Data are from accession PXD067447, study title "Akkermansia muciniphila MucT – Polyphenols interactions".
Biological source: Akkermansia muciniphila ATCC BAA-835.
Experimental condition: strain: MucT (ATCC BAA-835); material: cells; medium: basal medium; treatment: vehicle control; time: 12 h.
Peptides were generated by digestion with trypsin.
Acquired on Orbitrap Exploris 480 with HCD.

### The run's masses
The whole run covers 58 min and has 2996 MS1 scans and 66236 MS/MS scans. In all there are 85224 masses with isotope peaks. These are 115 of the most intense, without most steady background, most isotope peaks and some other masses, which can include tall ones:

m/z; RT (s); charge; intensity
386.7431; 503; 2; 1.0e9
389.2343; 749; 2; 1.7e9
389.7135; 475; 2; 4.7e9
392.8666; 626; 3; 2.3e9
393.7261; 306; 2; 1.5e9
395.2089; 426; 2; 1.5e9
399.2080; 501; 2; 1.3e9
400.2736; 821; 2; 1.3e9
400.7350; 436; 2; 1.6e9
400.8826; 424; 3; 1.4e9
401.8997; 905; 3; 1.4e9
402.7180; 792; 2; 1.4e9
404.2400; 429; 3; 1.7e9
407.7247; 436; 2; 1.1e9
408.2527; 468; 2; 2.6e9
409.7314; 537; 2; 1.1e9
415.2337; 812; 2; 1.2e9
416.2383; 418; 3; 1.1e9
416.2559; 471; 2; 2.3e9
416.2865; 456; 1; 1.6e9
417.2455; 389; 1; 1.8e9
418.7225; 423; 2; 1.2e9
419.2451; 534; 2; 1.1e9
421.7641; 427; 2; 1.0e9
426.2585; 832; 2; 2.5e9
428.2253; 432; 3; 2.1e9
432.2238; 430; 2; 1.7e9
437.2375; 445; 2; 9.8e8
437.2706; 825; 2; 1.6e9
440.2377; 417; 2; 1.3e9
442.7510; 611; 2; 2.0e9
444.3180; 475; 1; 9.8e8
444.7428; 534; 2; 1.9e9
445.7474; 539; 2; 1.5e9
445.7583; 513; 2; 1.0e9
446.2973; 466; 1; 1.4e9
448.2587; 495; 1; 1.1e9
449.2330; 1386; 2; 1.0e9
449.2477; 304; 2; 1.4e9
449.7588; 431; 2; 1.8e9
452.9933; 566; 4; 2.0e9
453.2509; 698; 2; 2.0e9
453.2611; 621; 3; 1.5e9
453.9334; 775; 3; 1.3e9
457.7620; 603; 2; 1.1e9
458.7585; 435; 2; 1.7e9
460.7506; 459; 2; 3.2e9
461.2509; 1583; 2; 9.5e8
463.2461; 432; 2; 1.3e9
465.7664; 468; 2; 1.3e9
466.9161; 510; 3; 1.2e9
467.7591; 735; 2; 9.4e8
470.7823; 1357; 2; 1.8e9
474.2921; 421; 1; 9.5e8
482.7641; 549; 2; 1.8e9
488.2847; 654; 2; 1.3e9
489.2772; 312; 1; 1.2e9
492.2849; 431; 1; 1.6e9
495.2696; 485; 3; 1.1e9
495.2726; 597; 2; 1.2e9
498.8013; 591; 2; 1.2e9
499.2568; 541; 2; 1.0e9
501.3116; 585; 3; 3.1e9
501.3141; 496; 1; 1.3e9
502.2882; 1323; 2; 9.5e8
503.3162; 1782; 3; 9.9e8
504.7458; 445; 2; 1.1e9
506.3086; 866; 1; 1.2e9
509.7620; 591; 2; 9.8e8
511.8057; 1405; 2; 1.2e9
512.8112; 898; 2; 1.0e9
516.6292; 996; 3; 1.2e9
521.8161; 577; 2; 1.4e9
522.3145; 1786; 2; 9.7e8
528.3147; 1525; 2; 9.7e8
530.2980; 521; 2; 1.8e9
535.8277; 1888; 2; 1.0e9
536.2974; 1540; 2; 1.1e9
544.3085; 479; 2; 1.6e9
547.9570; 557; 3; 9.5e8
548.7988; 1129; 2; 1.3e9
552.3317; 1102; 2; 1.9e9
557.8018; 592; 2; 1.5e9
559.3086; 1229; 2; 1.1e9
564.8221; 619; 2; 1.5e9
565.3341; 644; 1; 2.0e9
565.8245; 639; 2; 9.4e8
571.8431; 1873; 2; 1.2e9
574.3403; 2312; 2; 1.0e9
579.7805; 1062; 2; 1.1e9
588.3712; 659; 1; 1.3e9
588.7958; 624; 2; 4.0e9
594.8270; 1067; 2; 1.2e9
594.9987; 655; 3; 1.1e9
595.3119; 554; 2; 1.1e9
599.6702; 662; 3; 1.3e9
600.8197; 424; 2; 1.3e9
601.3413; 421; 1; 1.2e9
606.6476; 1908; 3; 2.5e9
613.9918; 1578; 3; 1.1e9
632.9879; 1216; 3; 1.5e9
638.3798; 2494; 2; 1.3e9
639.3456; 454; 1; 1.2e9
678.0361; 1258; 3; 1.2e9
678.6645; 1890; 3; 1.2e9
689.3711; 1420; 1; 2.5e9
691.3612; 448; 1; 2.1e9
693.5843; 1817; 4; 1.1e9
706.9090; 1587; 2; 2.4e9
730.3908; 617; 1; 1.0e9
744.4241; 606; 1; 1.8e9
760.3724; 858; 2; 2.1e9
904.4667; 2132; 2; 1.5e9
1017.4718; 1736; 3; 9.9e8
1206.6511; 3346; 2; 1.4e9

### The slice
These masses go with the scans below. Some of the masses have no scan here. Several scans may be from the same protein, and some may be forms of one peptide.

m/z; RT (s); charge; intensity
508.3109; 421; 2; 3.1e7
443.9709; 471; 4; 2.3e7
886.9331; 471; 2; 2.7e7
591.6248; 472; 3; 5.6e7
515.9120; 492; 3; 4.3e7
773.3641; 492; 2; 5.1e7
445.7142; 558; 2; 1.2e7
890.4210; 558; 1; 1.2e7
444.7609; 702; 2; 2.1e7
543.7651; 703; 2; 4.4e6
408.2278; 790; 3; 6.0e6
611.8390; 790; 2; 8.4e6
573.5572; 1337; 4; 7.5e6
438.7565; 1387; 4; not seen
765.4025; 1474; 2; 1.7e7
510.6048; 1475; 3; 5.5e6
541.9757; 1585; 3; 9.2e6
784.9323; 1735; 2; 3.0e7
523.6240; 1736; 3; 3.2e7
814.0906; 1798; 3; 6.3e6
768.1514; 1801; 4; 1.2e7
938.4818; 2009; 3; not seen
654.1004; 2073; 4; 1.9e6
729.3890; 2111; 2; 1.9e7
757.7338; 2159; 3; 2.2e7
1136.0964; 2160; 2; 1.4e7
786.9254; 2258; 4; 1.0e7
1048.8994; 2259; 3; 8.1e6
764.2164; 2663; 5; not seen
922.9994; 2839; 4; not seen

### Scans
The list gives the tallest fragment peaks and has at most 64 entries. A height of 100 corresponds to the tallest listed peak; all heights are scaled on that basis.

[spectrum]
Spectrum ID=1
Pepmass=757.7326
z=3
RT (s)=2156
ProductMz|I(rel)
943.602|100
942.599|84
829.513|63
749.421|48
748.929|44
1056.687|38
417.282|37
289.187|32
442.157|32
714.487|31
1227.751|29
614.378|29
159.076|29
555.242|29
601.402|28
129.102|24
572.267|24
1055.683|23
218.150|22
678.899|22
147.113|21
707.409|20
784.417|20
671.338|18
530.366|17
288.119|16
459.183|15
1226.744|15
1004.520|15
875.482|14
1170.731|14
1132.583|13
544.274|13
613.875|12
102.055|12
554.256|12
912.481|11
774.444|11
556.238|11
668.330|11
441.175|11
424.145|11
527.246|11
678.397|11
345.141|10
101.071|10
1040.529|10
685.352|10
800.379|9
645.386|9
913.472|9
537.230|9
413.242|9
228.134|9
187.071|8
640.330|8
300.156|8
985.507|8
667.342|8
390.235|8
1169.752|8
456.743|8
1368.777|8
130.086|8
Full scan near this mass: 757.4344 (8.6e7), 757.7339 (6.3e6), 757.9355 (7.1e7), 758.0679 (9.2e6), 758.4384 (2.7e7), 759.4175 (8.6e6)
Hits:
- KQLDDALQQVQETEAAIATAK (strong)
From: Efflux transporter, RND family, MFP subunit (Amuc_2041, B2UP80)
Peak labels: 101.071 imm(Q), 102.055 imm(E), 129.102 y1-H2O, 130.086 y1-NH3, 147.113 y1, 218.150 y2, 390.235 y4, 456.743 b8 2+, 645.386 y7, 671.338 b6, 774.444 y8, 784.417 b7, 875.482 y9, 912.481 b8, 1004.520 y10, 1040.529 b9, 1132.583 y11
Probably mixed in: TGEGNLLDLAIKAAK, charge 2, m/z 757.44; its peaks: 159.076 b2, 288.119 b3, 289.187 y3, 345.141 b4, 417.282 y4, 459.183 b5, 530.366 y5, 572.267 b6, 601.402 y6, 685.352 b7, 714.487 y7, 800.379 b8, 829.513 y8, 942.599 y9, 1055.683 y10, 1226.744 y12

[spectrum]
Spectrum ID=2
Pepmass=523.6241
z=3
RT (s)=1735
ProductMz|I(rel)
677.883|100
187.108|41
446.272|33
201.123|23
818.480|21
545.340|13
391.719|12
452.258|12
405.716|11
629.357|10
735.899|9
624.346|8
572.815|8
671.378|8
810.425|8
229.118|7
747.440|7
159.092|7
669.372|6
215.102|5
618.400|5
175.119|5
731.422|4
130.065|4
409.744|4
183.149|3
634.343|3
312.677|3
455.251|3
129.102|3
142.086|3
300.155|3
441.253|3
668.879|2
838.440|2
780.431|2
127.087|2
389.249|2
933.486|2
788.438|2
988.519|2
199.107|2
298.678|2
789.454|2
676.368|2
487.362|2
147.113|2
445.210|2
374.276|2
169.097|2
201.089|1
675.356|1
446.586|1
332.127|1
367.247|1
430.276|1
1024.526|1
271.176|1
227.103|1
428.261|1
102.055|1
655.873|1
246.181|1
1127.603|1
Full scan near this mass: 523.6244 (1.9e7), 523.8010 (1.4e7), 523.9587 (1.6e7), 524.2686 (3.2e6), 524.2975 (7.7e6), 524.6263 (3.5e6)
Hits:
- DVPIRQEWVGTLR (very strong)
From: Efflux transporter, RND family, MFP subunit (Amuc_2041, B2UP80)
Peak labels: 102.055 imm(E), 159.092 imm(W), 175.119 y1, 187.108 a2, 215.102 b2, 271.176 y2-NH3, 367.247 internal-PIR, 389.249 y3, 428.261 y4-H2O, 446.272 y4, 452.258 y11 3+, 545.340 y5, 572.815 y9 2+, 624.346 internal-PIRQE, 629.357 y10 2+, 668.879 y11-H2O 2+, 669.372 y11-NH3 2+, 677.883 y11 2+, 731.422 y6, 810.425 internal-PIRQEW, 838.440 b7, 988.519 y8, 1024.526 b8, 1127.603 y9-NH3
Probably mixed in: DIAEMLKVK, charge 2, m/z 523.80; its peaks: 147.113 y1, 229.118 b2, 246.181 y2, 300.155 b3, 374.276 y3, 487.362 y4, 618.400 y5, 747.440 y6, 818.480 y7

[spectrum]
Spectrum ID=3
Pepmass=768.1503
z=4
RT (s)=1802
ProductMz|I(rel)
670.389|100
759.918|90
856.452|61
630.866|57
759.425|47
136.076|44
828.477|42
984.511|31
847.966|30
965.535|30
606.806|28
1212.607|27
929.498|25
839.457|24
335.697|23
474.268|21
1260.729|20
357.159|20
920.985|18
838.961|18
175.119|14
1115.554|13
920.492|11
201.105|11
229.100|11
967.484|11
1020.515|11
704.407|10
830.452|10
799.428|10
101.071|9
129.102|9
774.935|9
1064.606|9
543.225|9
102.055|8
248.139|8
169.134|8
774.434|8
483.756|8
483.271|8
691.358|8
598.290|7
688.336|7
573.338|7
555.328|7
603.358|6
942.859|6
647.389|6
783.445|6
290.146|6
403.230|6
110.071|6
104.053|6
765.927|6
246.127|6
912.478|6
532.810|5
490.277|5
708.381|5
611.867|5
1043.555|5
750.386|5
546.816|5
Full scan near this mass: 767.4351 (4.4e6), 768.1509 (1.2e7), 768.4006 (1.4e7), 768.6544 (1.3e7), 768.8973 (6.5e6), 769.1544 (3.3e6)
Hits:
- QKHLKFDVILANGTEYPMQGEPVAIDR (weak)
- QKHIKFDVILANGTEYPMQGEPVAIDR (weak)
Leucine and isoleucine cannot be told apart here.
From: Efflux transporter, RND family, MFP subunit (Amuc_2041, B2UP80)
Peak labels under the best match: 101.071 a1, 102.055 imm(E), 104.053 imm(M), 110.071 imm(H), 136.076 imm(Y), 175.119 y1, 201.105 internal-PM-CO, 229.100 internal-PM, 290.146 y2, 335.697 y6 2+, 357.159 internal-PMQ, 403.230 y3, 474.268 y4, 483.756 y9-H2O 2+, 490.277 b4-NH3, 543.225 internal-PMQGE, 546.816 b9-NH3 2+, 555.328 b9 2+, 573.338 y5, 598.290 y11-NH3 2+, 603.358 b10-NH3 2+, 606.806 y11 2+, 611.867 b10 2+, 647.389 b11 2+, 670.389 y6, 688.336 y12 2+, 704.407 b12 2+, 774.434 b14-H2O 2+, 774.935 b14-NH3 2+, 783.445 b14 2+, 799.428 y7, 838.961 b15-H2O 2+, 839.457 b15-NH3 2+, 847.966 b15 2+, 856.452 y8, 920.492 b16-H2O 2+, 920.985 b16-NH3 2+, 929.498 b16 2+, 967.484 y9-NH3, 984.511 y9, 1115.554 y10, 1212.607 y11
Probably mixed in: QFPVVHPVCAVALR, charge 2, m/z 768.43; its peaks: 708.381 b6, 828.477 y8, 965.535 y9, 1064.606 y10, 1260.729 y12

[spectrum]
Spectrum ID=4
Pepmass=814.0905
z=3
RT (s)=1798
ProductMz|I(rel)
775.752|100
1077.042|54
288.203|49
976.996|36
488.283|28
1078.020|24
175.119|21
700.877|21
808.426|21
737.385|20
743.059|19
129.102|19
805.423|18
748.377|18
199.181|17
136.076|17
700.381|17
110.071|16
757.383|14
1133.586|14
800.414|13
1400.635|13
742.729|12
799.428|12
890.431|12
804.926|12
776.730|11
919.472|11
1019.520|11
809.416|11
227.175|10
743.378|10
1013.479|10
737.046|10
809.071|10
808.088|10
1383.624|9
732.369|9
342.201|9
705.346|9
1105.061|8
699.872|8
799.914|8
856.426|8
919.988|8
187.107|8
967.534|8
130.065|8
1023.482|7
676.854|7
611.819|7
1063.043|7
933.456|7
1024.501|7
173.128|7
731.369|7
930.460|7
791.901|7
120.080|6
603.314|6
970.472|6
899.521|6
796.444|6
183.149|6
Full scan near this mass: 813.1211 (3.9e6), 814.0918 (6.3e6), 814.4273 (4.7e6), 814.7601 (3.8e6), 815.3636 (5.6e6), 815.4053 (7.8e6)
Hits:
- DVPIRQEWVGTLRGTEDAEIR (strong)
From: Efflux transporter, RND family, MFP subunit (Amuc_2041, B2UP80)
Peak labels: 175.119 y1, 187.107 a2, 288.203 y2, 488.283 y4, 603.314 y5, 699.872 y13-H2O 2+, 742.729 y19 3+, 743.059 y19 3+ 13C, 775.752 y20 3+, 808.088 prec-H2O 3+, 808.426 prec-NH3 3+, 890.431 y8, 919.472 b16 2+, 930.460 y16 2+, 976.996 b17 2+, 1024.501 b8, 1077.042 b19 2+, 1105.061 y19-NH3 2+, 1133.586 b20 2+

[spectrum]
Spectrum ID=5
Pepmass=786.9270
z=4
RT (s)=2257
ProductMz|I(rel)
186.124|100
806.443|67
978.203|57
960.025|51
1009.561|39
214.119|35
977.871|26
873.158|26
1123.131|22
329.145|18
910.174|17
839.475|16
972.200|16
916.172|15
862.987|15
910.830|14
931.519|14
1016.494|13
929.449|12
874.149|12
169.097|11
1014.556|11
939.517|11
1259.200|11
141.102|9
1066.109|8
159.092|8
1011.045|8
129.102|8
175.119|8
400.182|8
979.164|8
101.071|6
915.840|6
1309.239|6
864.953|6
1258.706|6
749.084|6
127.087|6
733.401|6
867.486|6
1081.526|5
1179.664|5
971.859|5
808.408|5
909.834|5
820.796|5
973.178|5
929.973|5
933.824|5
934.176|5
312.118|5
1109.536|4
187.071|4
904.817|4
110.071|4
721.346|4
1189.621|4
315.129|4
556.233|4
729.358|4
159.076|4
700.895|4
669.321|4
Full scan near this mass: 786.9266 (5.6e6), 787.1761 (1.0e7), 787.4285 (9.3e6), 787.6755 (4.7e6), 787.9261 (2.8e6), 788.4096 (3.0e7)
Hits:
- NVDAQTGTINIVGHIPNPNLTLRPGMFVR (very strong)
From: Efflux transporter, RND family, MFP subunit (Amuc_2041, B2UP80)
Peak labels: 101.071 imm(Q), 110.071 imm(H), 159.076 internal-TG, 175.119 y1, 186.124 a2, 187.071 internal-DA, 214.119 b2, 312.118 b3-NH3, 315.129 internal-DAQ, 329.145 b3, 400.182 b4, 700.895 y12 2+, 749.084 y20 3+, 806.443 y14 2+, 839.475 y23 3+, 862.987 y15 2+, 873.158 y24 3+, 915.840 y25 3+, 916.172 y25 3+ 13C, 931.519 y16 2+, 939.517 y26 3+, 960.025 y17 2+, 977.871 y27 3+, 978.203 y27 3+ 13C, 1009.561 y18 2+, 1066.109 y19 2+, 1123.131 y20 2+, 1179.664 y21 2+, 1258.706 y23 2+, 1259.200 y23 2+ 13C, 1309.239 y24 2+

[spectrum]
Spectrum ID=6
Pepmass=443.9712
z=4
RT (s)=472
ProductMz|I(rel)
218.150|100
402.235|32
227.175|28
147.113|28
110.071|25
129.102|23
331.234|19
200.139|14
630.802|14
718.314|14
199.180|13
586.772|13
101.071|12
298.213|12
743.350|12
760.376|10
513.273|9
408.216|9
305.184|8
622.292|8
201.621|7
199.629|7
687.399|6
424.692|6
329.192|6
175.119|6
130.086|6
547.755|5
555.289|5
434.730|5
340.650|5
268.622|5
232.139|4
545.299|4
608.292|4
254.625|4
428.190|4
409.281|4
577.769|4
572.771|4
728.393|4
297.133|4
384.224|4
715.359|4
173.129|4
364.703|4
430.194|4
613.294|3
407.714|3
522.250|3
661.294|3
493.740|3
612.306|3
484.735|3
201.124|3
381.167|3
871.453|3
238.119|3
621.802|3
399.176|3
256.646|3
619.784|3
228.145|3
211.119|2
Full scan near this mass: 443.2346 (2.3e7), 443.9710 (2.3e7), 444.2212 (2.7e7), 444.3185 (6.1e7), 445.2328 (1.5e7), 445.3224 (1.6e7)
Hits:
- ARTPEGMKDGEAQPSAK (very strong)
From: Efflux transporter, RND family, MFP subunit (Amuc_2041, B2UP80)
Peak labels: 101.071 imm(Q), 129.102 y1-H2O, 130.086 y1-NH3, 147.113 y1, 200.139 y2-H2O, 201.124 y2-NH3, 201.621 y4 2+, 211.119 b2-NH3, 218.150 y2, 228.145 b2, 256.646 y5-H2O 2+, 305.184 y3, 329.192 b3, 384.224 y4-H2O, 402.235 y4, 430.194 internal-KDGE, 484.735 b9-H2O 2+, 493.740 b9 2+, 522.250 b10 2+, 555.289 b5, 572.771 y11-NH3 2+, 577.769 b11-H2O 2+, 586.772 b11 2+, 612.306 b6, 622.292 b12 2+, 715.359 a7, 743.350 b7, 871.453 b8

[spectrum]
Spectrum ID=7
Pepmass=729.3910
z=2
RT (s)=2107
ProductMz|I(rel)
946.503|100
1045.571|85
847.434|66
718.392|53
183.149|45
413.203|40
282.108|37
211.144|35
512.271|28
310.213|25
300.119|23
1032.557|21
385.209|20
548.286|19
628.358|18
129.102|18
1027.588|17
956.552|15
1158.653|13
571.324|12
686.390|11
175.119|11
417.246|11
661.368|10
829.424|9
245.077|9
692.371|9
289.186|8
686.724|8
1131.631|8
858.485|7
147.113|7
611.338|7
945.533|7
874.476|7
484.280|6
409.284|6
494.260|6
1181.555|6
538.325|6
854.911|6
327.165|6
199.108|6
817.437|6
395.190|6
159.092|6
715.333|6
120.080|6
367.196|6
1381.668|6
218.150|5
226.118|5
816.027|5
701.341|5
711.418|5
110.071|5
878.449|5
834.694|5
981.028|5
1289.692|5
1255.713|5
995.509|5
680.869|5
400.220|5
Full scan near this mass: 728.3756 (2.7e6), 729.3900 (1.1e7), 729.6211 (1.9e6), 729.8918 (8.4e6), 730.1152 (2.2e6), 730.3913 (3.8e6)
Hits:
- DSPIVVEGIMQAAK (very strong)
From: Efflux transporter, RND family, MFP subunit (Amuc_2041, B2UP80)
Peak labels: 129.102 y1-H2O, 147.113 y1, 183.149 internal-PI-CO, 211.144 internal-PI, 218.150 y2, 282.108 b3-H2O, 289.186 y3, 300.119 b3, 310.213 internal-PIV, 385.209 a4, 395.190 b4-H2O, 400.220 y4-NH3, 409.284 internal-PIVV, 413.203 b4, 417.246 y4, 484.280 a5, 494.260 b5-H2O, 512.271 b5, 538.325 internal-PIVVE, 548.286 y5, 611.338 b6, 628.358 y12 2+, 661.368 y6, 718.392 y7, 829.424 y8-H2O, 847.434 y8, 946.503 y9, 1045.571 y10, 1158.653 y11, 1255.713 y12

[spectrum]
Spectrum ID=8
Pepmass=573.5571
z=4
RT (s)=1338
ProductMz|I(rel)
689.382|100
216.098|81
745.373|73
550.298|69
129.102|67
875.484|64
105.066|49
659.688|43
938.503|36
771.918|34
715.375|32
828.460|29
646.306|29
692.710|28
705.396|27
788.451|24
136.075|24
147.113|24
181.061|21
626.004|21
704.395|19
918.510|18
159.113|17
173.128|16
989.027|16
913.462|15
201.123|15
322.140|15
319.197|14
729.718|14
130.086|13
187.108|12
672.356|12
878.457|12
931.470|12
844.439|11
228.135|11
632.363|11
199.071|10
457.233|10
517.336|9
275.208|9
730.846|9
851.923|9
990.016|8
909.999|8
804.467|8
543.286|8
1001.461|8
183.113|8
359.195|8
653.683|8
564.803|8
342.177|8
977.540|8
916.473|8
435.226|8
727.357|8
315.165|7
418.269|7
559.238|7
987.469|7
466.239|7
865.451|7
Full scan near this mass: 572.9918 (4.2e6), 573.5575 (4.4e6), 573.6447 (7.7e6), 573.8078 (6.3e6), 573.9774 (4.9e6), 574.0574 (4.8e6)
Hits:
- SQVTGYLLSKDYRDGAYVKK (very strong)
From: Efflux transporter, RND family, MFP subunit (Amuc_2041, B2UP80)
Peak labels: 129.102 y1-H2O, 130.086 y1-NH3, 136.075 imm(Y), 147.113 y1, 199.071 b2-NH3, 216.098 b2, 275.208 y2, 315.165 b3, 322.140 internal-TGY, 435.226 internal-TGYL, 550.298 y9 2+, 626.004 y16 3+, 659.688 y17 3+, 692.710 y18 3+, 715.375 y12 2+, 771.918 y13 2+, 828.460 y14 2+, 909.999 y15 2+, 918.510 y8-H2O, 938.503 y16 2+, 989.027 y17 2+
Probably mixed in: TAKTEDVVSVGDVVTAK, charge 3, m/z 573.64; its peaks: 319.197 y3, 418.269 y4, 517.336 y5, 632.363 y6, 646.306 b6, 689.382 y7, 745.373 b7, 788.451 y8, 844.439 b8, 875.484 y9, 931.470 b9

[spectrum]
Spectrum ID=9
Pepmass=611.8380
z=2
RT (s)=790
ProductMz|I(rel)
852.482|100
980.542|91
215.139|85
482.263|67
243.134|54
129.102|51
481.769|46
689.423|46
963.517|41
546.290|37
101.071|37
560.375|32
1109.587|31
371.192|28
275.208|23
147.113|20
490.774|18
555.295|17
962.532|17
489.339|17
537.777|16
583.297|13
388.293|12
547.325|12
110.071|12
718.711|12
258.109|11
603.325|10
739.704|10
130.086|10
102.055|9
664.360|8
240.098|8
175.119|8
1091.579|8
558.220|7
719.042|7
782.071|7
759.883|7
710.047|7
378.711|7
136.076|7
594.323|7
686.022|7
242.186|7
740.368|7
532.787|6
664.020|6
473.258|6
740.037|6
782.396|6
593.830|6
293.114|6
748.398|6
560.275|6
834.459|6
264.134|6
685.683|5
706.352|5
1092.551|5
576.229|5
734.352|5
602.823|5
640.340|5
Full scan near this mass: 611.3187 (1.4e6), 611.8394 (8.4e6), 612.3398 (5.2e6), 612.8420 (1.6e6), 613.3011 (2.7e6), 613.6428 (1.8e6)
Hits:
- LEQYEATLKK (very strong)
From: Efflux transporter, RND family, MFP subunit (Amuc_2041, B2UP80)
Peak labels: 101.071 imm(Q), 102.055 imm(E), 129.102 y1-H2O, 130.086 y1-NH3, 136.076 imm(Y), 147.113 y1, 215.139 a2, 240.098 internal-EQ-H2O, 242.186 internal-LK, 243.134 b2, 258.109 internal-EQ, 275.208 y2, 293.114 internal-YE, 371.192 b3, 388.293 y3, 481.769 y8-H2O 2+, 482.263 y8-NH3 2+, 489.339 y4, 490.774 y8 2+, 546.290 y9-H2O 2+, 555.295 y9 2+, 560.375 y5, 603.325 prec-NH3 2+, 689.423 y6, 852.482 y7, 962.532 y8-H2O, 963.517 y8-NH3, 980.542 y8, 1091.579 y9-H2O, 1092.551 y9-NH3, 1109.587 y9

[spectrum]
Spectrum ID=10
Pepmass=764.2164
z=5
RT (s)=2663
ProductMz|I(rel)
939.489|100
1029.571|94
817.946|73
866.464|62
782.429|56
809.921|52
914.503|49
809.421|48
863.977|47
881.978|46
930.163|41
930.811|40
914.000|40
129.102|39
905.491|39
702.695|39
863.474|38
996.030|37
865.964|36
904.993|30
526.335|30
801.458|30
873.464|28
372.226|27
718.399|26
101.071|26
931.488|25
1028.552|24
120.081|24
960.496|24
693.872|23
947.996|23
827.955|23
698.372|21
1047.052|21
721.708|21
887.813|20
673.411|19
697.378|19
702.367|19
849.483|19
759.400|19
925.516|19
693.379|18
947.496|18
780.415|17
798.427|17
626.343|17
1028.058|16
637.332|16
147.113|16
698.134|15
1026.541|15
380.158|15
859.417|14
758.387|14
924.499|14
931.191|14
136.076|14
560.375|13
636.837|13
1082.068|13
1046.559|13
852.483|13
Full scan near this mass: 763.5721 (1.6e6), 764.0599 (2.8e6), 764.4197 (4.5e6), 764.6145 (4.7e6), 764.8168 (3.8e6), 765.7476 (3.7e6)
Against scan 9, this peptide measures about 2594.38 Da heavier. The peaks in common include scan 9's y1, y5 and y7.
Hits:
- KGQVLFQIDPRPFQATLDQAQGRLEQYEATLKK (strong)
From: Efflux transporter, RND family, MFP subunit (Amuc_2041, B2UP80)
Peak labels: 101.071 imm(Q), 120.081 imm(F), 129.102 y1-H2O, 136.076 imm(Y), 147.113 y1, 526.335 b5, 560.375 y5, 626.343 internal-PRPFQ, 673.411 b6, 697.378 internal-PRPFQA, 718.399 y12 2+, 782.429 y13 2+, 801.458 b7, 817.946 y14 2+, 827.955 b14 2+, 852.483 y7, 863.474 b15 2+, 863.977 b15 2+ 13C, 873.464 y15-NH3 2+, 881.978 y15 2+, 904.993 b16-H2O 2+, 905.491 b16-NH3 2+, 914.000 b16 2+, 914.503 b16 2+ 13C, 930.163 y24 3+, 939.489 y16 2+, 996.030 y17 2+, 1028.058 b18 2+, 1028.552 b18 2+ 13C, 1029.571 b9, 1046.559 y18 2+, 1047.052 y18 2+ 13C, 1082.068 y19 2+

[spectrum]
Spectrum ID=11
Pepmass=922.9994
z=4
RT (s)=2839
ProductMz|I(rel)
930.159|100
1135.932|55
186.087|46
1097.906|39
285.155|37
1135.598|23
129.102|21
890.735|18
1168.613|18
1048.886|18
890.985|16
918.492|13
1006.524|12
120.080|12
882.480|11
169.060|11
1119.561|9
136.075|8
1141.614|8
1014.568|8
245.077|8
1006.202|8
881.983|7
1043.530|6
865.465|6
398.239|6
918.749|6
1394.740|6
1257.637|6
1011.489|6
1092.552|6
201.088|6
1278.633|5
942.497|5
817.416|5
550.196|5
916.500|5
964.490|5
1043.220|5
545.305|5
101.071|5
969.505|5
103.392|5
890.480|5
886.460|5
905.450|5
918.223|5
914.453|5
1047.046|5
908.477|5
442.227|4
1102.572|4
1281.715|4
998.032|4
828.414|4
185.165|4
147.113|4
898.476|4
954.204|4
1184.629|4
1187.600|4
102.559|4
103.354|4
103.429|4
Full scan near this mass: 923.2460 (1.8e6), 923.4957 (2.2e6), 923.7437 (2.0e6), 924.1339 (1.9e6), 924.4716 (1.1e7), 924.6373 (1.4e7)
Compared with scan 10, the neutral mass is about 128.08 Da lighter. Shared peaks include scan 10's y1, y15 2+ and y24 3+.
Hits:
- GQVLFQIDPRPFQATLDQAQGRLEQYEATLKK (strong)
From: Efflux transporter, RND family, MFP subunit (Amuc_2041, B2UP80)
Peak labels: 101.071 imm(Q), 120.080 imm(F), 129.102 y1-H2O, 136.075 imm(Y), 147.113 y1, 169.060 b2-NH3, 186.087 b2, 201.088 internal-EA, 285.155 b3, 398.239 b4, 545.305 b5, 881.983 y15 2+, 882.480 y15 2+ 13C, 918.492 prec-H2O 4+, 918.749 prec-H2O 4+ 13C, 930.159 y24 3+, 1006.202 y26 3+, 1048.886 y27 3+, 1092.552 y9-NH3, 1097.906 y28 3+, 1135.598 y29 3+, 1135.932 y29 3+ 13C, 1168.613 y30 3+, 1394.740 y24 2+

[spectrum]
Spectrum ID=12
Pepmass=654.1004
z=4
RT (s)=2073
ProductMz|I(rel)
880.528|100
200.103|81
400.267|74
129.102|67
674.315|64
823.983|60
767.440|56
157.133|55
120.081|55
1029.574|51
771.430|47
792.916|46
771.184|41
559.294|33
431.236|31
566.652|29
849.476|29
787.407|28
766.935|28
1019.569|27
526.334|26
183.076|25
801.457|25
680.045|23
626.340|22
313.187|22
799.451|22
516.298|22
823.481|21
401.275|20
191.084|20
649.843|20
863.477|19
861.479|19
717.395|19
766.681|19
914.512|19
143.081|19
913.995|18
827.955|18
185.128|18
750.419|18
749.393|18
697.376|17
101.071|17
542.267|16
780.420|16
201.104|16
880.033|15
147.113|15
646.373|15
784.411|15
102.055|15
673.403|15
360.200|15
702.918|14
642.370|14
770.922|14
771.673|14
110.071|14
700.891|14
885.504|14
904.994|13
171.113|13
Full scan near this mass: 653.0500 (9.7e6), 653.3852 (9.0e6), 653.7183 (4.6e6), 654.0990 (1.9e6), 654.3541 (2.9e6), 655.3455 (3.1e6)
Compared with scan 10, this peptide measures about 1203.67 Da lighter. Recurring here: scan 10's b5, b6, b7, b9, b14 2+, b15 2+ and b16 2+.
Hits:
- KGQVLFQIDPRPFQATLDQAQGR (strong)
From: Efflux transporter, RND family, MFP subunit (Amuc_2041, B2UP80)
Peak labels: 101.071 imm(Q), 120.081 imm(F), 360.200 y3, 431.236 y4, 526.334 b5, 542.267 y5-NH3, 559.294 y5, 626.340 internal-PRPFQ, 649.843 prec-NH3 4+, 673.403 b6, 674.315 y6, 697.376 internal-PRPFQA, 784.411 y14-NH3 2+, 787.407 y7, 792.916 y14 2+, 801.457 b7, 827.955 b14 2+, 863.477 b15 2+, 904.994 b16-H2O 2+, 913.995 b16 2+, 1029.574 b9

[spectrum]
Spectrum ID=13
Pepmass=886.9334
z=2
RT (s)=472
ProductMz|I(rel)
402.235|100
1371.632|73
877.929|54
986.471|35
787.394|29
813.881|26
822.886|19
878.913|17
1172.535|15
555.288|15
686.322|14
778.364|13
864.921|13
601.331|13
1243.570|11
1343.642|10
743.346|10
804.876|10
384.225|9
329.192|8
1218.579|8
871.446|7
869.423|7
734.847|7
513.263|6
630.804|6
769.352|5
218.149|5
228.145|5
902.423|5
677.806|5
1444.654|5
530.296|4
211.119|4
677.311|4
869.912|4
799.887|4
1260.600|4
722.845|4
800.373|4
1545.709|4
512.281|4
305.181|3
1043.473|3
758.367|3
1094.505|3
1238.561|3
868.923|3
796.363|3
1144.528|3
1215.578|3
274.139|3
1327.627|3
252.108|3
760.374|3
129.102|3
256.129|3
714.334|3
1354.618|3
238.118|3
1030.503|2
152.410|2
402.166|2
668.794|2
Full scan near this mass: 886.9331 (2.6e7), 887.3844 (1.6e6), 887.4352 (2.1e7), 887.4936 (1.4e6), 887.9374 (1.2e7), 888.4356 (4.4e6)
The same neutral mass as scan 6, at another charge and at about the same time. Recurring here: that scan's b2, b3, b5, b7, b8, y2, y3 and y4.
Hits:
- ARTPEGMKDGEAQPSAK (very strong)
From: Efflux transporter, RND family, MFP subunit (Amuc_2041, B2UP80)
Peak labels: 129.102 y1-H2O, 211.119 b2-NH3, 218.149 y2, 228.145 b2, 238.118 internal-PSA-H2O, 256.129 internal-PSA, 305.181 y3, 329.192 b3, 384.225 y4-H2O, 402.235 y4, 512.281 y5-H2O, 513.263 y5-NH3, 530.296 y5, 555.288 b5, 601.331 y6, 677.311 b13-H2O 2+, 677.806 b13-NH3 2+, 686.322 b13 2+, 714.334 y14-NH3 2+, 722.845 y14 2+, 734.847 b14 2+, 743.346 b7, 769.352 b15-H2O 2+, 778.364 b15 2+, 787.394 y8, 804.876 b16-H2O 2+, 813.881 b16 2+, 871.446 b8, 877.929 prec-H2O 2+, 902.423 y9, 986.471 b9, 1030.503 y10, 1144.528 y11-NH3, 1172.535 b11, 1215.578 a12, 1218.579 y12, 1243.570 b12, 1343.642 a13, 1354.618 b13-NH3, 1371.632 b13, 1444.654 y14, 1545.709 y15

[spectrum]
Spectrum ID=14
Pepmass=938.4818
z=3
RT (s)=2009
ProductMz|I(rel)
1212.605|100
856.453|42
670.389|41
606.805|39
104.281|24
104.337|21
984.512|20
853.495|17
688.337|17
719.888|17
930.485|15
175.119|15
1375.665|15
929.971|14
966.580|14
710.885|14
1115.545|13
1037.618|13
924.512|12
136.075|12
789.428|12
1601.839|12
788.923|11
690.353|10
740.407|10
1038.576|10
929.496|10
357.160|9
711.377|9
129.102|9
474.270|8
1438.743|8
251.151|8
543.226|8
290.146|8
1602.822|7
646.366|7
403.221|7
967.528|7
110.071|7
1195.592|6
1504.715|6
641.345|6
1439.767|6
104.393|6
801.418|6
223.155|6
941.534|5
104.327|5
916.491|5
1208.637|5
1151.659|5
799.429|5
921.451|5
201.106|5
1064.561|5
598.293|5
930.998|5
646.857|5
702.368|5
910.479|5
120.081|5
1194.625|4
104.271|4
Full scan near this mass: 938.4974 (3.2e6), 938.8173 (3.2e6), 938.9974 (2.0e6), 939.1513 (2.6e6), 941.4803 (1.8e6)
Hits:
- HLKFDVILANGTEYPMQGEPVAIDR (weak)
- HIKFDVILANGTEYPMQGEPVAIDR (weak)
Leucine and isoleucine cannot be told apart here.
From: Efflux transporter, RND family, MFP subunit (Amuc_2041, B2UP80)
Peak labels under the best match: 110.071 imm(H), 120.081 imm(F), 136.075 imm(Y), 175.119 y1, 223.155 a2, 251.151 b2, 290.146 y2, 357.160 internal-PMQ, 474.270 y4, 543.226 internal-PMQGE, 598.293 y11-NH3 2+, 606.805 y11 2+, 641.345 b5, 646.366 b12-H2O 2+, 646.857 b12-NH3 2+, 670.389 y6, 688.337 y12 2+, 710.885 b13-H2O 2+, 711.377 b13-NH3 2+, 719.888 b13 2+, 740.407 b6, 799.429 y7, 801.418 b14 2+, 853.495 b7, 856.453 y8, 966.580 b8, 984.512 y9, 1037.618 b9, 1115.545 y10, 1151.659 b10, 1195.592 y11-NH3, 1212.605 y11, 1375.665 y12, 1504.715 y13, 1601.839 b14

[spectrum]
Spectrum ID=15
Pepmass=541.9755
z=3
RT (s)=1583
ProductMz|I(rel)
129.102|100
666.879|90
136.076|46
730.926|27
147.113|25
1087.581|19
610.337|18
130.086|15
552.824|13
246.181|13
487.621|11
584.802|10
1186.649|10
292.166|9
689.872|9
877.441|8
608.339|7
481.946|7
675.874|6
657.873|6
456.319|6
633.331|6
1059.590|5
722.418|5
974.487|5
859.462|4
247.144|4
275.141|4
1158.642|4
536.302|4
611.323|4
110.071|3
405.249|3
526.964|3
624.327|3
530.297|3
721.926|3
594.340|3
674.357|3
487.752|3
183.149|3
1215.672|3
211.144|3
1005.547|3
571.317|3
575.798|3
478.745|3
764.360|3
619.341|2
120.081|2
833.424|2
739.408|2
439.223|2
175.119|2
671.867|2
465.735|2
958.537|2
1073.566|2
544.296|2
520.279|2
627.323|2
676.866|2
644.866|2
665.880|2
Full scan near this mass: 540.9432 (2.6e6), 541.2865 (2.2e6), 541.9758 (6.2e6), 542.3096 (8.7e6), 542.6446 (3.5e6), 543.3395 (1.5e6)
Hits:
- YKLDVERYTPLVK (very strong)
From: Efflux transporter, RND family, MFP subunit (Amuc_2041, B2UP80)
Peak labels: 129.102 y1-H2O, 130.086 y1-NH3, 136.076 imm(Y), 147.113 y1, 183.149 internal-PL-CO, 211.144 internal-PL, 246.181 y2, 275.141 b2-NH3, 292.166 b2, 405.249 b3, 456.319 y4, 487.621 y12 3+, 520.279 b4, 536.302 prec-NH3 3+, 552.824 y9 2+, 575.798 b9-H2O 2+, 584.802 b9 2+, 610.337 y10 2+, 619.341 b5, 624.327 b10-H2O 2+, 633.331 b10 2+, 657.873 y11-H2O 2+, 666.879 y11 2+, 689.872 b11 2+, 721.926 y12-H2O 2+, 722.418 y12-NH3 2+, 730.926 y12 2+, 739.408 b12 2+

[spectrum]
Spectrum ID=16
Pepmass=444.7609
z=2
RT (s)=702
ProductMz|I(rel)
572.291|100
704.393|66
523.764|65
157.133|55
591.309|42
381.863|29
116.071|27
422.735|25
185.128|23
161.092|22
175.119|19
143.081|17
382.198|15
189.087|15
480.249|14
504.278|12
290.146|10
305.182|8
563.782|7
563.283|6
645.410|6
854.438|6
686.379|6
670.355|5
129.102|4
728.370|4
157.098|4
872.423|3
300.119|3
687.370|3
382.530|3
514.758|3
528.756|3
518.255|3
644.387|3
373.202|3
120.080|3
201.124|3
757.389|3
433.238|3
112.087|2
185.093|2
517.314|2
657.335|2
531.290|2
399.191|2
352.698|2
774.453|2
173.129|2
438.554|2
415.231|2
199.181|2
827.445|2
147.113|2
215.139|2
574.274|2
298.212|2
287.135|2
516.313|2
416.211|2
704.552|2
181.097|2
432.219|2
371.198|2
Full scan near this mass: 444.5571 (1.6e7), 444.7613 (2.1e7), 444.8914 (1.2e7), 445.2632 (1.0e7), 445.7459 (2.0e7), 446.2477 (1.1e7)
Hits:
- AILSAQSAK (very strong)
From: Efflux transporter, RND family, MFP subunit (Amuc_2041, B2UP80)
Peak labels: 129.102 y1-H2O, 147.113 y1, 157.133 a2, 185.128 b2, 201.124 y2-NH3, 287.135 internal-SAQ, 298.212 b3, 305.182 y3, 352.698 y7 2+, 415.231 y4-H2O, 416.211 y4-NH3, 433.238 y4, 504.278 y5, 591.309 y6, 686.379 y7-H2O, 687.370 y7-NH3, 704.393 y7

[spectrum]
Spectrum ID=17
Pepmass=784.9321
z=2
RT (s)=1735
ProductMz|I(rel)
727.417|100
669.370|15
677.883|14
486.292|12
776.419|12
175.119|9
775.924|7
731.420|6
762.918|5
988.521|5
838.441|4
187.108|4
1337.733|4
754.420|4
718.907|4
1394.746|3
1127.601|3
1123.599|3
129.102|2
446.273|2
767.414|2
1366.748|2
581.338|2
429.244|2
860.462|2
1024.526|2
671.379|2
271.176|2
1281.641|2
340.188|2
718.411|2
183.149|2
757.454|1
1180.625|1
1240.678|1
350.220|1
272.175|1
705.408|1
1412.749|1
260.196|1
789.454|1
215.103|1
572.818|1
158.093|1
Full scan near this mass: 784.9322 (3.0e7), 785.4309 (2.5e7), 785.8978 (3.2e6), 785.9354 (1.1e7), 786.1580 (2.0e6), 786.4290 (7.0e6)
Same neutral mass as scan 2, in a different charge state and at about the same time. Recurring here: scan 2's b7, b8, y1, y4, y6, y8, y9 2+ and y11 2+.
Hits:
- DVPIRQEWVGTLR (very strong)
From: Efflux transporter, RND family, MFP subunit (Amuc_2041, B2UP80)
Peak labels: 158.093 y1-NH3, 175.119 y1, 187.108 a2, 215.103 b2, 271.176 y2-NH3, 429.244 y4-NH3, 446.273 y4, 572.818 y9 2+, 581.338 b5, 669.370 y11-NH3 2+, 677.883 y11 2+, 718.411 y12-H2O 2+, 718.907 y12-NH3 2+, 727.417 y12 2+, 731.420 y6, 775.924 prec-H2O 2+, 776.419 prec-NH3 2+, 838.441 b7, 860.462 y7, 988.521 y8, 1024.526 b8, 1123.599 b9, 1127.601 y9-NH3, 1240.678 y10-NH3, 1337.733 y11-NH3, 1366.748 a12, 1394.746 b12

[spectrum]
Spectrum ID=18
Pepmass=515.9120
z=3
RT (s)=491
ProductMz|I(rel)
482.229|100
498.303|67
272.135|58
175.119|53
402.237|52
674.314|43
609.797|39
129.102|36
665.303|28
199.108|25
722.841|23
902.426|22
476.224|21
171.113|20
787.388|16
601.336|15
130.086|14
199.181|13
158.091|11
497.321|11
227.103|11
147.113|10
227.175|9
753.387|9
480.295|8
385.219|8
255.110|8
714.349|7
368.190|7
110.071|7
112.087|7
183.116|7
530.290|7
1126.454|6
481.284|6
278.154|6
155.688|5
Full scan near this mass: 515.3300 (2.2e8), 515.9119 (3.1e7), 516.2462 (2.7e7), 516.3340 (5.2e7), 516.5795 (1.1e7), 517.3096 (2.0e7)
Compared with scan 13, this peptide measures about 227.14 Da lighter. Shared peaks include scan 13's y4, y5, y6, y8, y9 and y14 2+.
Hits:
- TPEGMKDGEAQPSAK (very strong)
From: Efflux transporter, RND family, MFP subunit (Amuc_2041, B2UP80)
Peak labels: 129.102 y1-H2O, 130.086 y1-NH3, 147.113 y1, 171.113 a2, 199.108 b2, 402.237 y4, 482.229 y14 3+, 530.290 y5, 601.336 y6, 609.797 y12 2+, 665.303 y13-H2O 2+, 674.314 y13 2+, 722.841 y14 2+, 787.388 y8, 902.426 y9

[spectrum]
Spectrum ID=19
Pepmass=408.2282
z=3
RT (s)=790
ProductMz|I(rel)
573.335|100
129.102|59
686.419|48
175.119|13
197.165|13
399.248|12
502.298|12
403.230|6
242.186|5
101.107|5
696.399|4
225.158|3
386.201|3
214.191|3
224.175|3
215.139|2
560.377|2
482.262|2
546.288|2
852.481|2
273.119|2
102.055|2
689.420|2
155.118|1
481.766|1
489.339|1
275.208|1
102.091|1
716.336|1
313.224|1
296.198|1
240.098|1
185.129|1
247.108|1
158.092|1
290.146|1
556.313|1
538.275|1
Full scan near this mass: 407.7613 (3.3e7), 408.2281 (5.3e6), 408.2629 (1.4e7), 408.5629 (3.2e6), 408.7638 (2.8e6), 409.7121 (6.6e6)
The same neutral mass as scan 9, in a different charge state and at about the same time. Shared peaks include scan 9's y2, y4, y5, y6 and y7.
Hits:
- LEQYEATLKK (strong)
From: Efflux transporter, RND family, MFP subunit (Amuc_2041, B2UP80)
Peak labels: 101.107 imm(K), 102.055 imm(E), 129.102 y1-H2O, 215.139 a2, 275.208 y2, 481.766 y8-H2O 2+, 482.262 y8-NH3 2+, 489.339 y4, 546.288 y9-H2O 2+, 560.377 y5, 689.420 y6, 852.481 y7
Probably mixed in: KIAVLDR, charge 2, m/z 407.76; its peaks: 175.119 y1, 242.186 b2, 290.146 y2, 313.224 b3, 403.230 y3, 502.298 y4, 573.335 y5, 686.419 y6

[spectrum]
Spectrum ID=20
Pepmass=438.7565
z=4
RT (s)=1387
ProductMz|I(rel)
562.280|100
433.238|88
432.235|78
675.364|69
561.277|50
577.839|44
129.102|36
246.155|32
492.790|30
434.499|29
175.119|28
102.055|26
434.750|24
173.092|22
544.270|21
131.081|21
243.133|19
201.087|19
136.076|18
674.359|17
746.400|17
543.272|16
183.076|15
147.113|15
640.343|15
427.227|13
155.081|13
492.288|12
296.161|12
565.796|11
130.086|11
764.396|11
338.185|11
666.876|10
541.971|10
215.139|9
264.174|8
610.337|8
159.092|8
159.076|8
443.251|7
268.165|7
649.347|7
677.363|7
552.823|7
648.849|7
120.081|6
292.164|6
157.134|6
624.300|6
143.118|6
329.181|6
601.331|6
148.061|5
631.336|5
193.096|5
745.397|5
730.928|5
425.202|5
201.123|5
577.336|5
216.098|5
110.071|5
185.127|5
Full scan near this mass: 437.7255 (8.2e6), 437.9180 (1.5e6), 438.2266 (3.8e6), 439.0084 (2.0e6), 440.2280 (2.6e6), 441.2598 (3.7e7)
Compared with scan 15, this peptide measures about 128.09 Da heavier. Recurring here: scan 15's y1, y9 2+, y10 2+, y11 2+ and y12 2+. Shifted by that mass, divided by the ion's charge: scan 15's b9 2+ to 648.849 (b10 2+ here).
Hits:
- KYKLDVERYTPLVK (strong)
From: Efflux transporter, RND family, MFP subunit (Amuc_2041, B2UP80)
Peak labels: 102.055 imm(E), 129.102 y1-H2O, 130.086 y1-NH3, 136.076 imm(Y), 147.113 y1, 264.174 a2, 292.164 b2, 434.499 prec-NH3 4+, 434.750 prec-NH3 4+ 13C, 541.971 y13 3+, 552.823 y9 2+, 601.331 y10-H2O 2+, 610.337 y10 2+, 631.336 b5-NH3, 640.343 b10-NH3 2+, 648.849 b10 2+, 649.347 b10 2+ 13C, 666.876 y11 2+, 730.928 y12 2+, 745.397 b12-NH3 2+

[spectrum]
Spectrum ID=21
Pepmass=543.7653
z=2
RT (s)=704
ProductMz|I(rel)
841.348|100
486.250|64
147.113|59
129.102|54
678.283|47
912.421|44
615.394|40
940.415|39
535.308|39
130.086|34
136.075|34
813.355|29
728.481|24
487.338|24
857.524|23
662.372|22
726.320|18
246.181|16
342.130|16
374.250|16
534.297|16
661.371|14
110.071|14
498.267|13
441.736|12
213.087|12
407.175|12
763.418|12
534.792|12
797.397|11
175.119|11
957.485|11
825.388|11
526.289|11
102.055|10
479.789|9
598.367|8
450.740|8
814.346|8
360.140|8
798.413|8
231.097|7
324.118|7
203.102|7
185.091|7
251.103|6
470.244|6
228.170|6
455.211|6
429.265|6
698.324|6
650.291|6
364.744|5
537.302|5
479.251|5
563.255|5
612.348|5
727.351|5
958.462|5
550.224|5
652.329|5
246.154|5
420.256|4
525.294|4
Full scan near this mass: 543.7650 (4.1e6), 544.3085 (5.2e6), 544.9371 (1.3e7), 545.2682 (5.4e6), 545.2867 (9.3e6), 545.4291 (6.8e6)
Hits:
- DYRDGAYVK (very strong)
From: Efflux transporter, RND family, MFP subunit (Amuc_2041, B2UP80)
Peak labels: 129.102 y1-H2O, 130.086 y1-NH3, 136.075 imm(Y), 147.113 y1, 228.170 y2-H2O, 246.181 y2, 251.103 a2, 486.250 y8 2+, 537.302 y5, 550.224 b4, 650.291 a6, 652.329 y6, 678.283 b6, 813.355 a7, 841.348 b7, 912.421 a8, 940.415 b8
Probably mixed in: ETELQIARK, charge 2, m/z 544.31; its peaks: 231.097 b2, 360.140 b3, 374.250 y3, 487.338 y4, 615.394 y5, 728.481 y6, 857.524 y7

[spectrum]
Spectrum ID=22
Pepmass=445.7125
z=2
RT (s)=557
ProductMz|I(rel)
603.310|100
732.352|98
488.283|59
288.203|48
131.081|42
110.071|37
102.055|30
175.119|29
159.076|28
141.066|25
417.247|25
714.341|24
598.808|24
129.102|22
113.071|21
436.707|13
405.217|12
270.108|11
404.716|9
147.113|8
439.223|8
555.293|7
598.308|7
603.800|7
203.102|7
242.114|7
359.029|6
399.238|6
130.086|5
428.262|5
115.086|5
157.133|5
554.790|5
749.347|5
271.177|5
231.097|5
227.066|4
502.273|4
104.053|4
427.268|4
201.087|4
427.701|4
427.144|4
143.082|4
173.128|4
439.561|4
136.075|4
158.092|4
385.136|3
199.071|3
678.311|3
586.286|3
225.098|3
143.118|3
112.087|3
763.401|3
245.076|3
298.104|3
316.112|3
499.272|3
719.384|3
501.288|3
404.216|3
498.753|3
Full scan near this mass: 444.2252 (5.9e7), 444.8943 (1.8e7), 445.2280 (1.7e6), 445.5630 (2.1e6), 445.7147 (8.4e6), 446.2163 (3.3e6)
Compared with scan 4, this peptide measures about 1549.84 Da lighter. Recurring here: that scan's y1, y2, y4 and y5.
Hits:
- GTEDAEIR (strong)
From: Efflux transporter, RND family, MFP subunit (Amuc_2041, B2UP80)
Peak labels: 102.055 imm(E), 112.087 imm(R-NH3), 131.081 a2, 141.066 b2-H2O, 158.092 y1-NH3, 159.076 b2, 175.119 y1, 201.087 internal-AE, 203.102 internal-TE-CO, 227.066 internal-ED-H2O, 231.097 internal-TE, 245.076 internal-ED, 270.108 b3-H2O, 271.177 y2-NH3, 288.203 y2, 298.104 internal-EDA-H2O, 316.112 internal-EDA, 385.136 b4-H2O, 399.238 y3-H2O, 417.247 y3, 436.707 prec-H2O 2+, 488.283 y4, 586.286 y5-NH3, 603.310 y5, 714.341 y6-H2O, 732.352 y6

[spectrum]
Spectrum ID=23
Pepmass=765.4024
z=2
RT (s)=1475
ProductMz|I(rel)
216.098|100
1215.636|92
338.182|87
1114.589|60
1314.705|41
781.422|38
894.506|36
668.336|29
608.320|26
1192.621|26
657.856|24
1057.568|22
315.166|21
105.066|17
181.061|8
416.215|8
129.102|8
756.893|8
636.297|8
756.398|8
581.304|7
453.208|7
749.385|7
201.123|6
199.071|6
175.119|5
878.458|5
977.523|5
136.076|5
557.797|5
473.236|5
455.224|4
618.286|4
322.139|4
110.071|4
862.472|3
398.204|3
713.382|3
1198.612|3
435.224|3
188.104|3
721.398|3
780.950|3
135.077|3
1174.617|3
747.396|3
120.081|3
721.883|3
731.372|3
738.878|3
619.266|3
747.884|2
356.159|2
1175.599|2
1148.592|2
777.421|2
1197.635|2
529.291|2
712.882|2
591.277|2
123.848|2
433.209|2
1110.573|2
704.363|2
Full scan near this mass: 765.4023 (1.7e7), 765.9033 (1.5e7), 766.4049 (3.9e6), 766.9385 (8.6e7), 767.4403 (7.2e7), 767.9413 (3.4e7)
Against scan 8, the neutral mass is about 761.41 Da lighter. Recurring here: scan 8's b2 and b3. Moved by the same mass, divided by the ion's charge: scan 8's y15 2+ to 529.291 (y8 2+ here), y16 2+ to 557.797 (y9 2+ here), y17 2+ to 608.320 (y10 2+ here).
Hits:
- SQVTGYLLSKDYR (very strong)
From: Efflux transporter, RND family, MFP subunit (Amuc_2041, B2UP80)
Peak labels: 136.076 imm(Y), 175.119 y1, 188.104 a2, 199.071 b2-NH3, 201.123 internal-VT, 216.098 b2, 315.166 b3, 322.139 internal-TGY, 338.182 y2, 398.204 b4-H2O, 416.215 b4, 435.224 internal-TGYL, 453.208 y3, 455.224 b5-H2O, 473.236 b5, 529.291 y8 2+, 557.797 y9 2+, 581.304 y4, 608.320 y10 2+, 618.286 b6-H2O, 619.266 b6-NH3, 636.297 b6, 657.856 y11 2+, 668.336 y5, 712.882 y12-H2O 2+, 713.382 y12-H2O 2+ 13C, 721.883 y12 2+, 731.372 b7-H2O, 749.385 b7, 756.398 prec-H2O 2+, 756.893 prec-NH3 2+, 781.422 y6, 862.472 b8, 894.506 y7, 1057.568 y8, 1114.589 y9, 1174.617 b11-H2O, 1175.599 b11-NH3, 1192.621 b11, 1197.635 y10-H2O, 1198.612 y10-NH3, 1215.636 y10, 1314.705 y11

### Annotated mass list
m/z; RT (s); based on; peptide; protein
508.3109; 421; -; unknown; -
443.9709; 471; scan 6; ARTPEGMKDGEAQPSAK; Efflux transporter, RND family, MFP subunit (B2UP80)
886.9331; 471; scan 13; ARTPEGMKDGEAQPSAK; Efflux transporter, RND family, MFP subunit (B2UP80)
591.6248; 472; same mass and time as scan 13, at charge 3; ARTPEGMKDGEAQPSAK; Efflux transporter, RND family, MFP subunit (B2UP80)
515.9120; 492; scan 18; TPEGMKDGEAQPSAK; Efflux transporter, RND family, MFP subunit (B2UP80)
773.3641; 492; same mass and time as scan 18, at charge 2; TPEGMKDGEAQPSAK; Efflux transporter, RND family, MFP subunit (B2UP80)
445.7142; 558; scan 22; GTEDAEIR; Efflux transporter, RND family, MFP subunit (B2UP80)
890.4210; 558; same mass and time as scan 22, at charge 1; GTEDAEIR; Efflux transporter, RND family, MFP subunit (B2UP80)
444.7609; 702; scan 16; AILSAQSAK; Efflux transporter, RND family, MFP subunit (B2UP80)
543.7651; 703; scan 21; DYRDGAYVK; Efflux transporter, RND family, MFP subunit (B2UP80)
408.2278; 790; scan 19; LEQYEATLKK; Efflux transporter, RND family, MFP subunit (B2UP80)
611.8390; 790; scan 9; LEQYEATLKK; Efflux transporter, RND family, MFP subunit (B2UP80)
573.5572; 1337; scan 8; SQVTGYLLSKDYRDGAYVKK; Efflux transporter, RND family, MFP subunit (B2UP80)
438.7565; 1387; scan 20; KYKLDVERYTPLVK; Efflux transporter, RND family, MFP subunit (B2UP80)
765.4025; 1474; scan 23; SQVTGYLLSKDYR; Efflux transporter, RND family, MFP subunit (B2UP80)
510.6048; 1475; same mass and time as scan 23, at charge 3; SQVTGYLLSKDYR; Efflux transporter, RND family, MFP subunit (B2UP80)
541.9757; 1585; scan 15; YKLDVERYTPLVK; Efflux transporter, RND family, MFP subunit (B2UP80)
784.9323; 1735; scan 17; DVPIRQEWVGTLR; Efflux transporter, RND family, MFP subunit (B2UP80)
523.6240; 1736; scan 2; DVPIRQEWVGTLR; Efflux transporter, RND family, MFP subunit (B2UP80)
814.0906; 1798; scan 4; DVPIRQEWVGTLRGTEDAEIR; Efflux transporter, RND family, MFP subunit (B2UP80)
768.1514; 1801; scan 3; QKHLKFDVILANGTEYPMQGEPVAIDR (I or L uncertain); Efflux transporter, RND family, MFP subunit (B2UP80)
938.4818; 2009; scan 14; HLKFDVILANGTEYPMQGEPVAIDR (I or L uncertain); Efflux transporter, RND family, MFP subunit (B2UP80)
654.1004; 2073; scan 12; KGQVLFQIDPRPFQATLDQAQGR; Efflux transporter, RND family, MFP subunit (B2UP80)
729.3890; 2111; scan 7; DSPIVVEGIMQAAK; Efflux transporter, RND family, MFP subunit (B2UP80)
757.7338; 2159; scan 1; KQLDDALQQVQETEAAIATAK; Efflux transporter, RND family, MFP subunit (B2UP80)
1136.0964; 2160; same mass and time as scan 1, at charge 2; KQLDDALQQVQETEAAIATAK; Efflux transporter, RND family, MFP subunit (B2UP80)
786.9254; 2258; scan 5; NVDAQTGTINIVGHIPNPNLTLRPGMFVR; Efflux transporter, RND family, MFP subunit (B2UP80)
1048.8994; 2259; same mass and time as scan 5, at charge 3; NVDAQTGTINIVGHIPNPNLTLRPGMFVR; Efflux transporter, RND family, MFP subunit (B2UP80)
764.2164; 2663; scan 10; KGQVLFQIDPRPFQATLDQAQGRLEQYEATLKK; Efflux transporter, RND family, MFP subunit (B2UP80)
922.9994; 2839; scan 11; GQVLFQIDPRPFQATLDQAQGRLEQYEATLKK; Efflux transporter, RND family, MFP subunit (B2UP80)

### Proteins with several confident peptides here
- Scans 1, 2, 3, 4, 5, 6, 7, 8, 9, 10, 11, 12, 13, 14, 15, 16, 17, 18, 19, 20, 21, 22 and 23: 20 peptides of Efflux transporter, RND family, MFP subunit (Amuc_2041, B2UP80). These scans cover residues 51-136, 143-163, 236-291, 309-317, 358-371 and 403-419 of its 419 residues.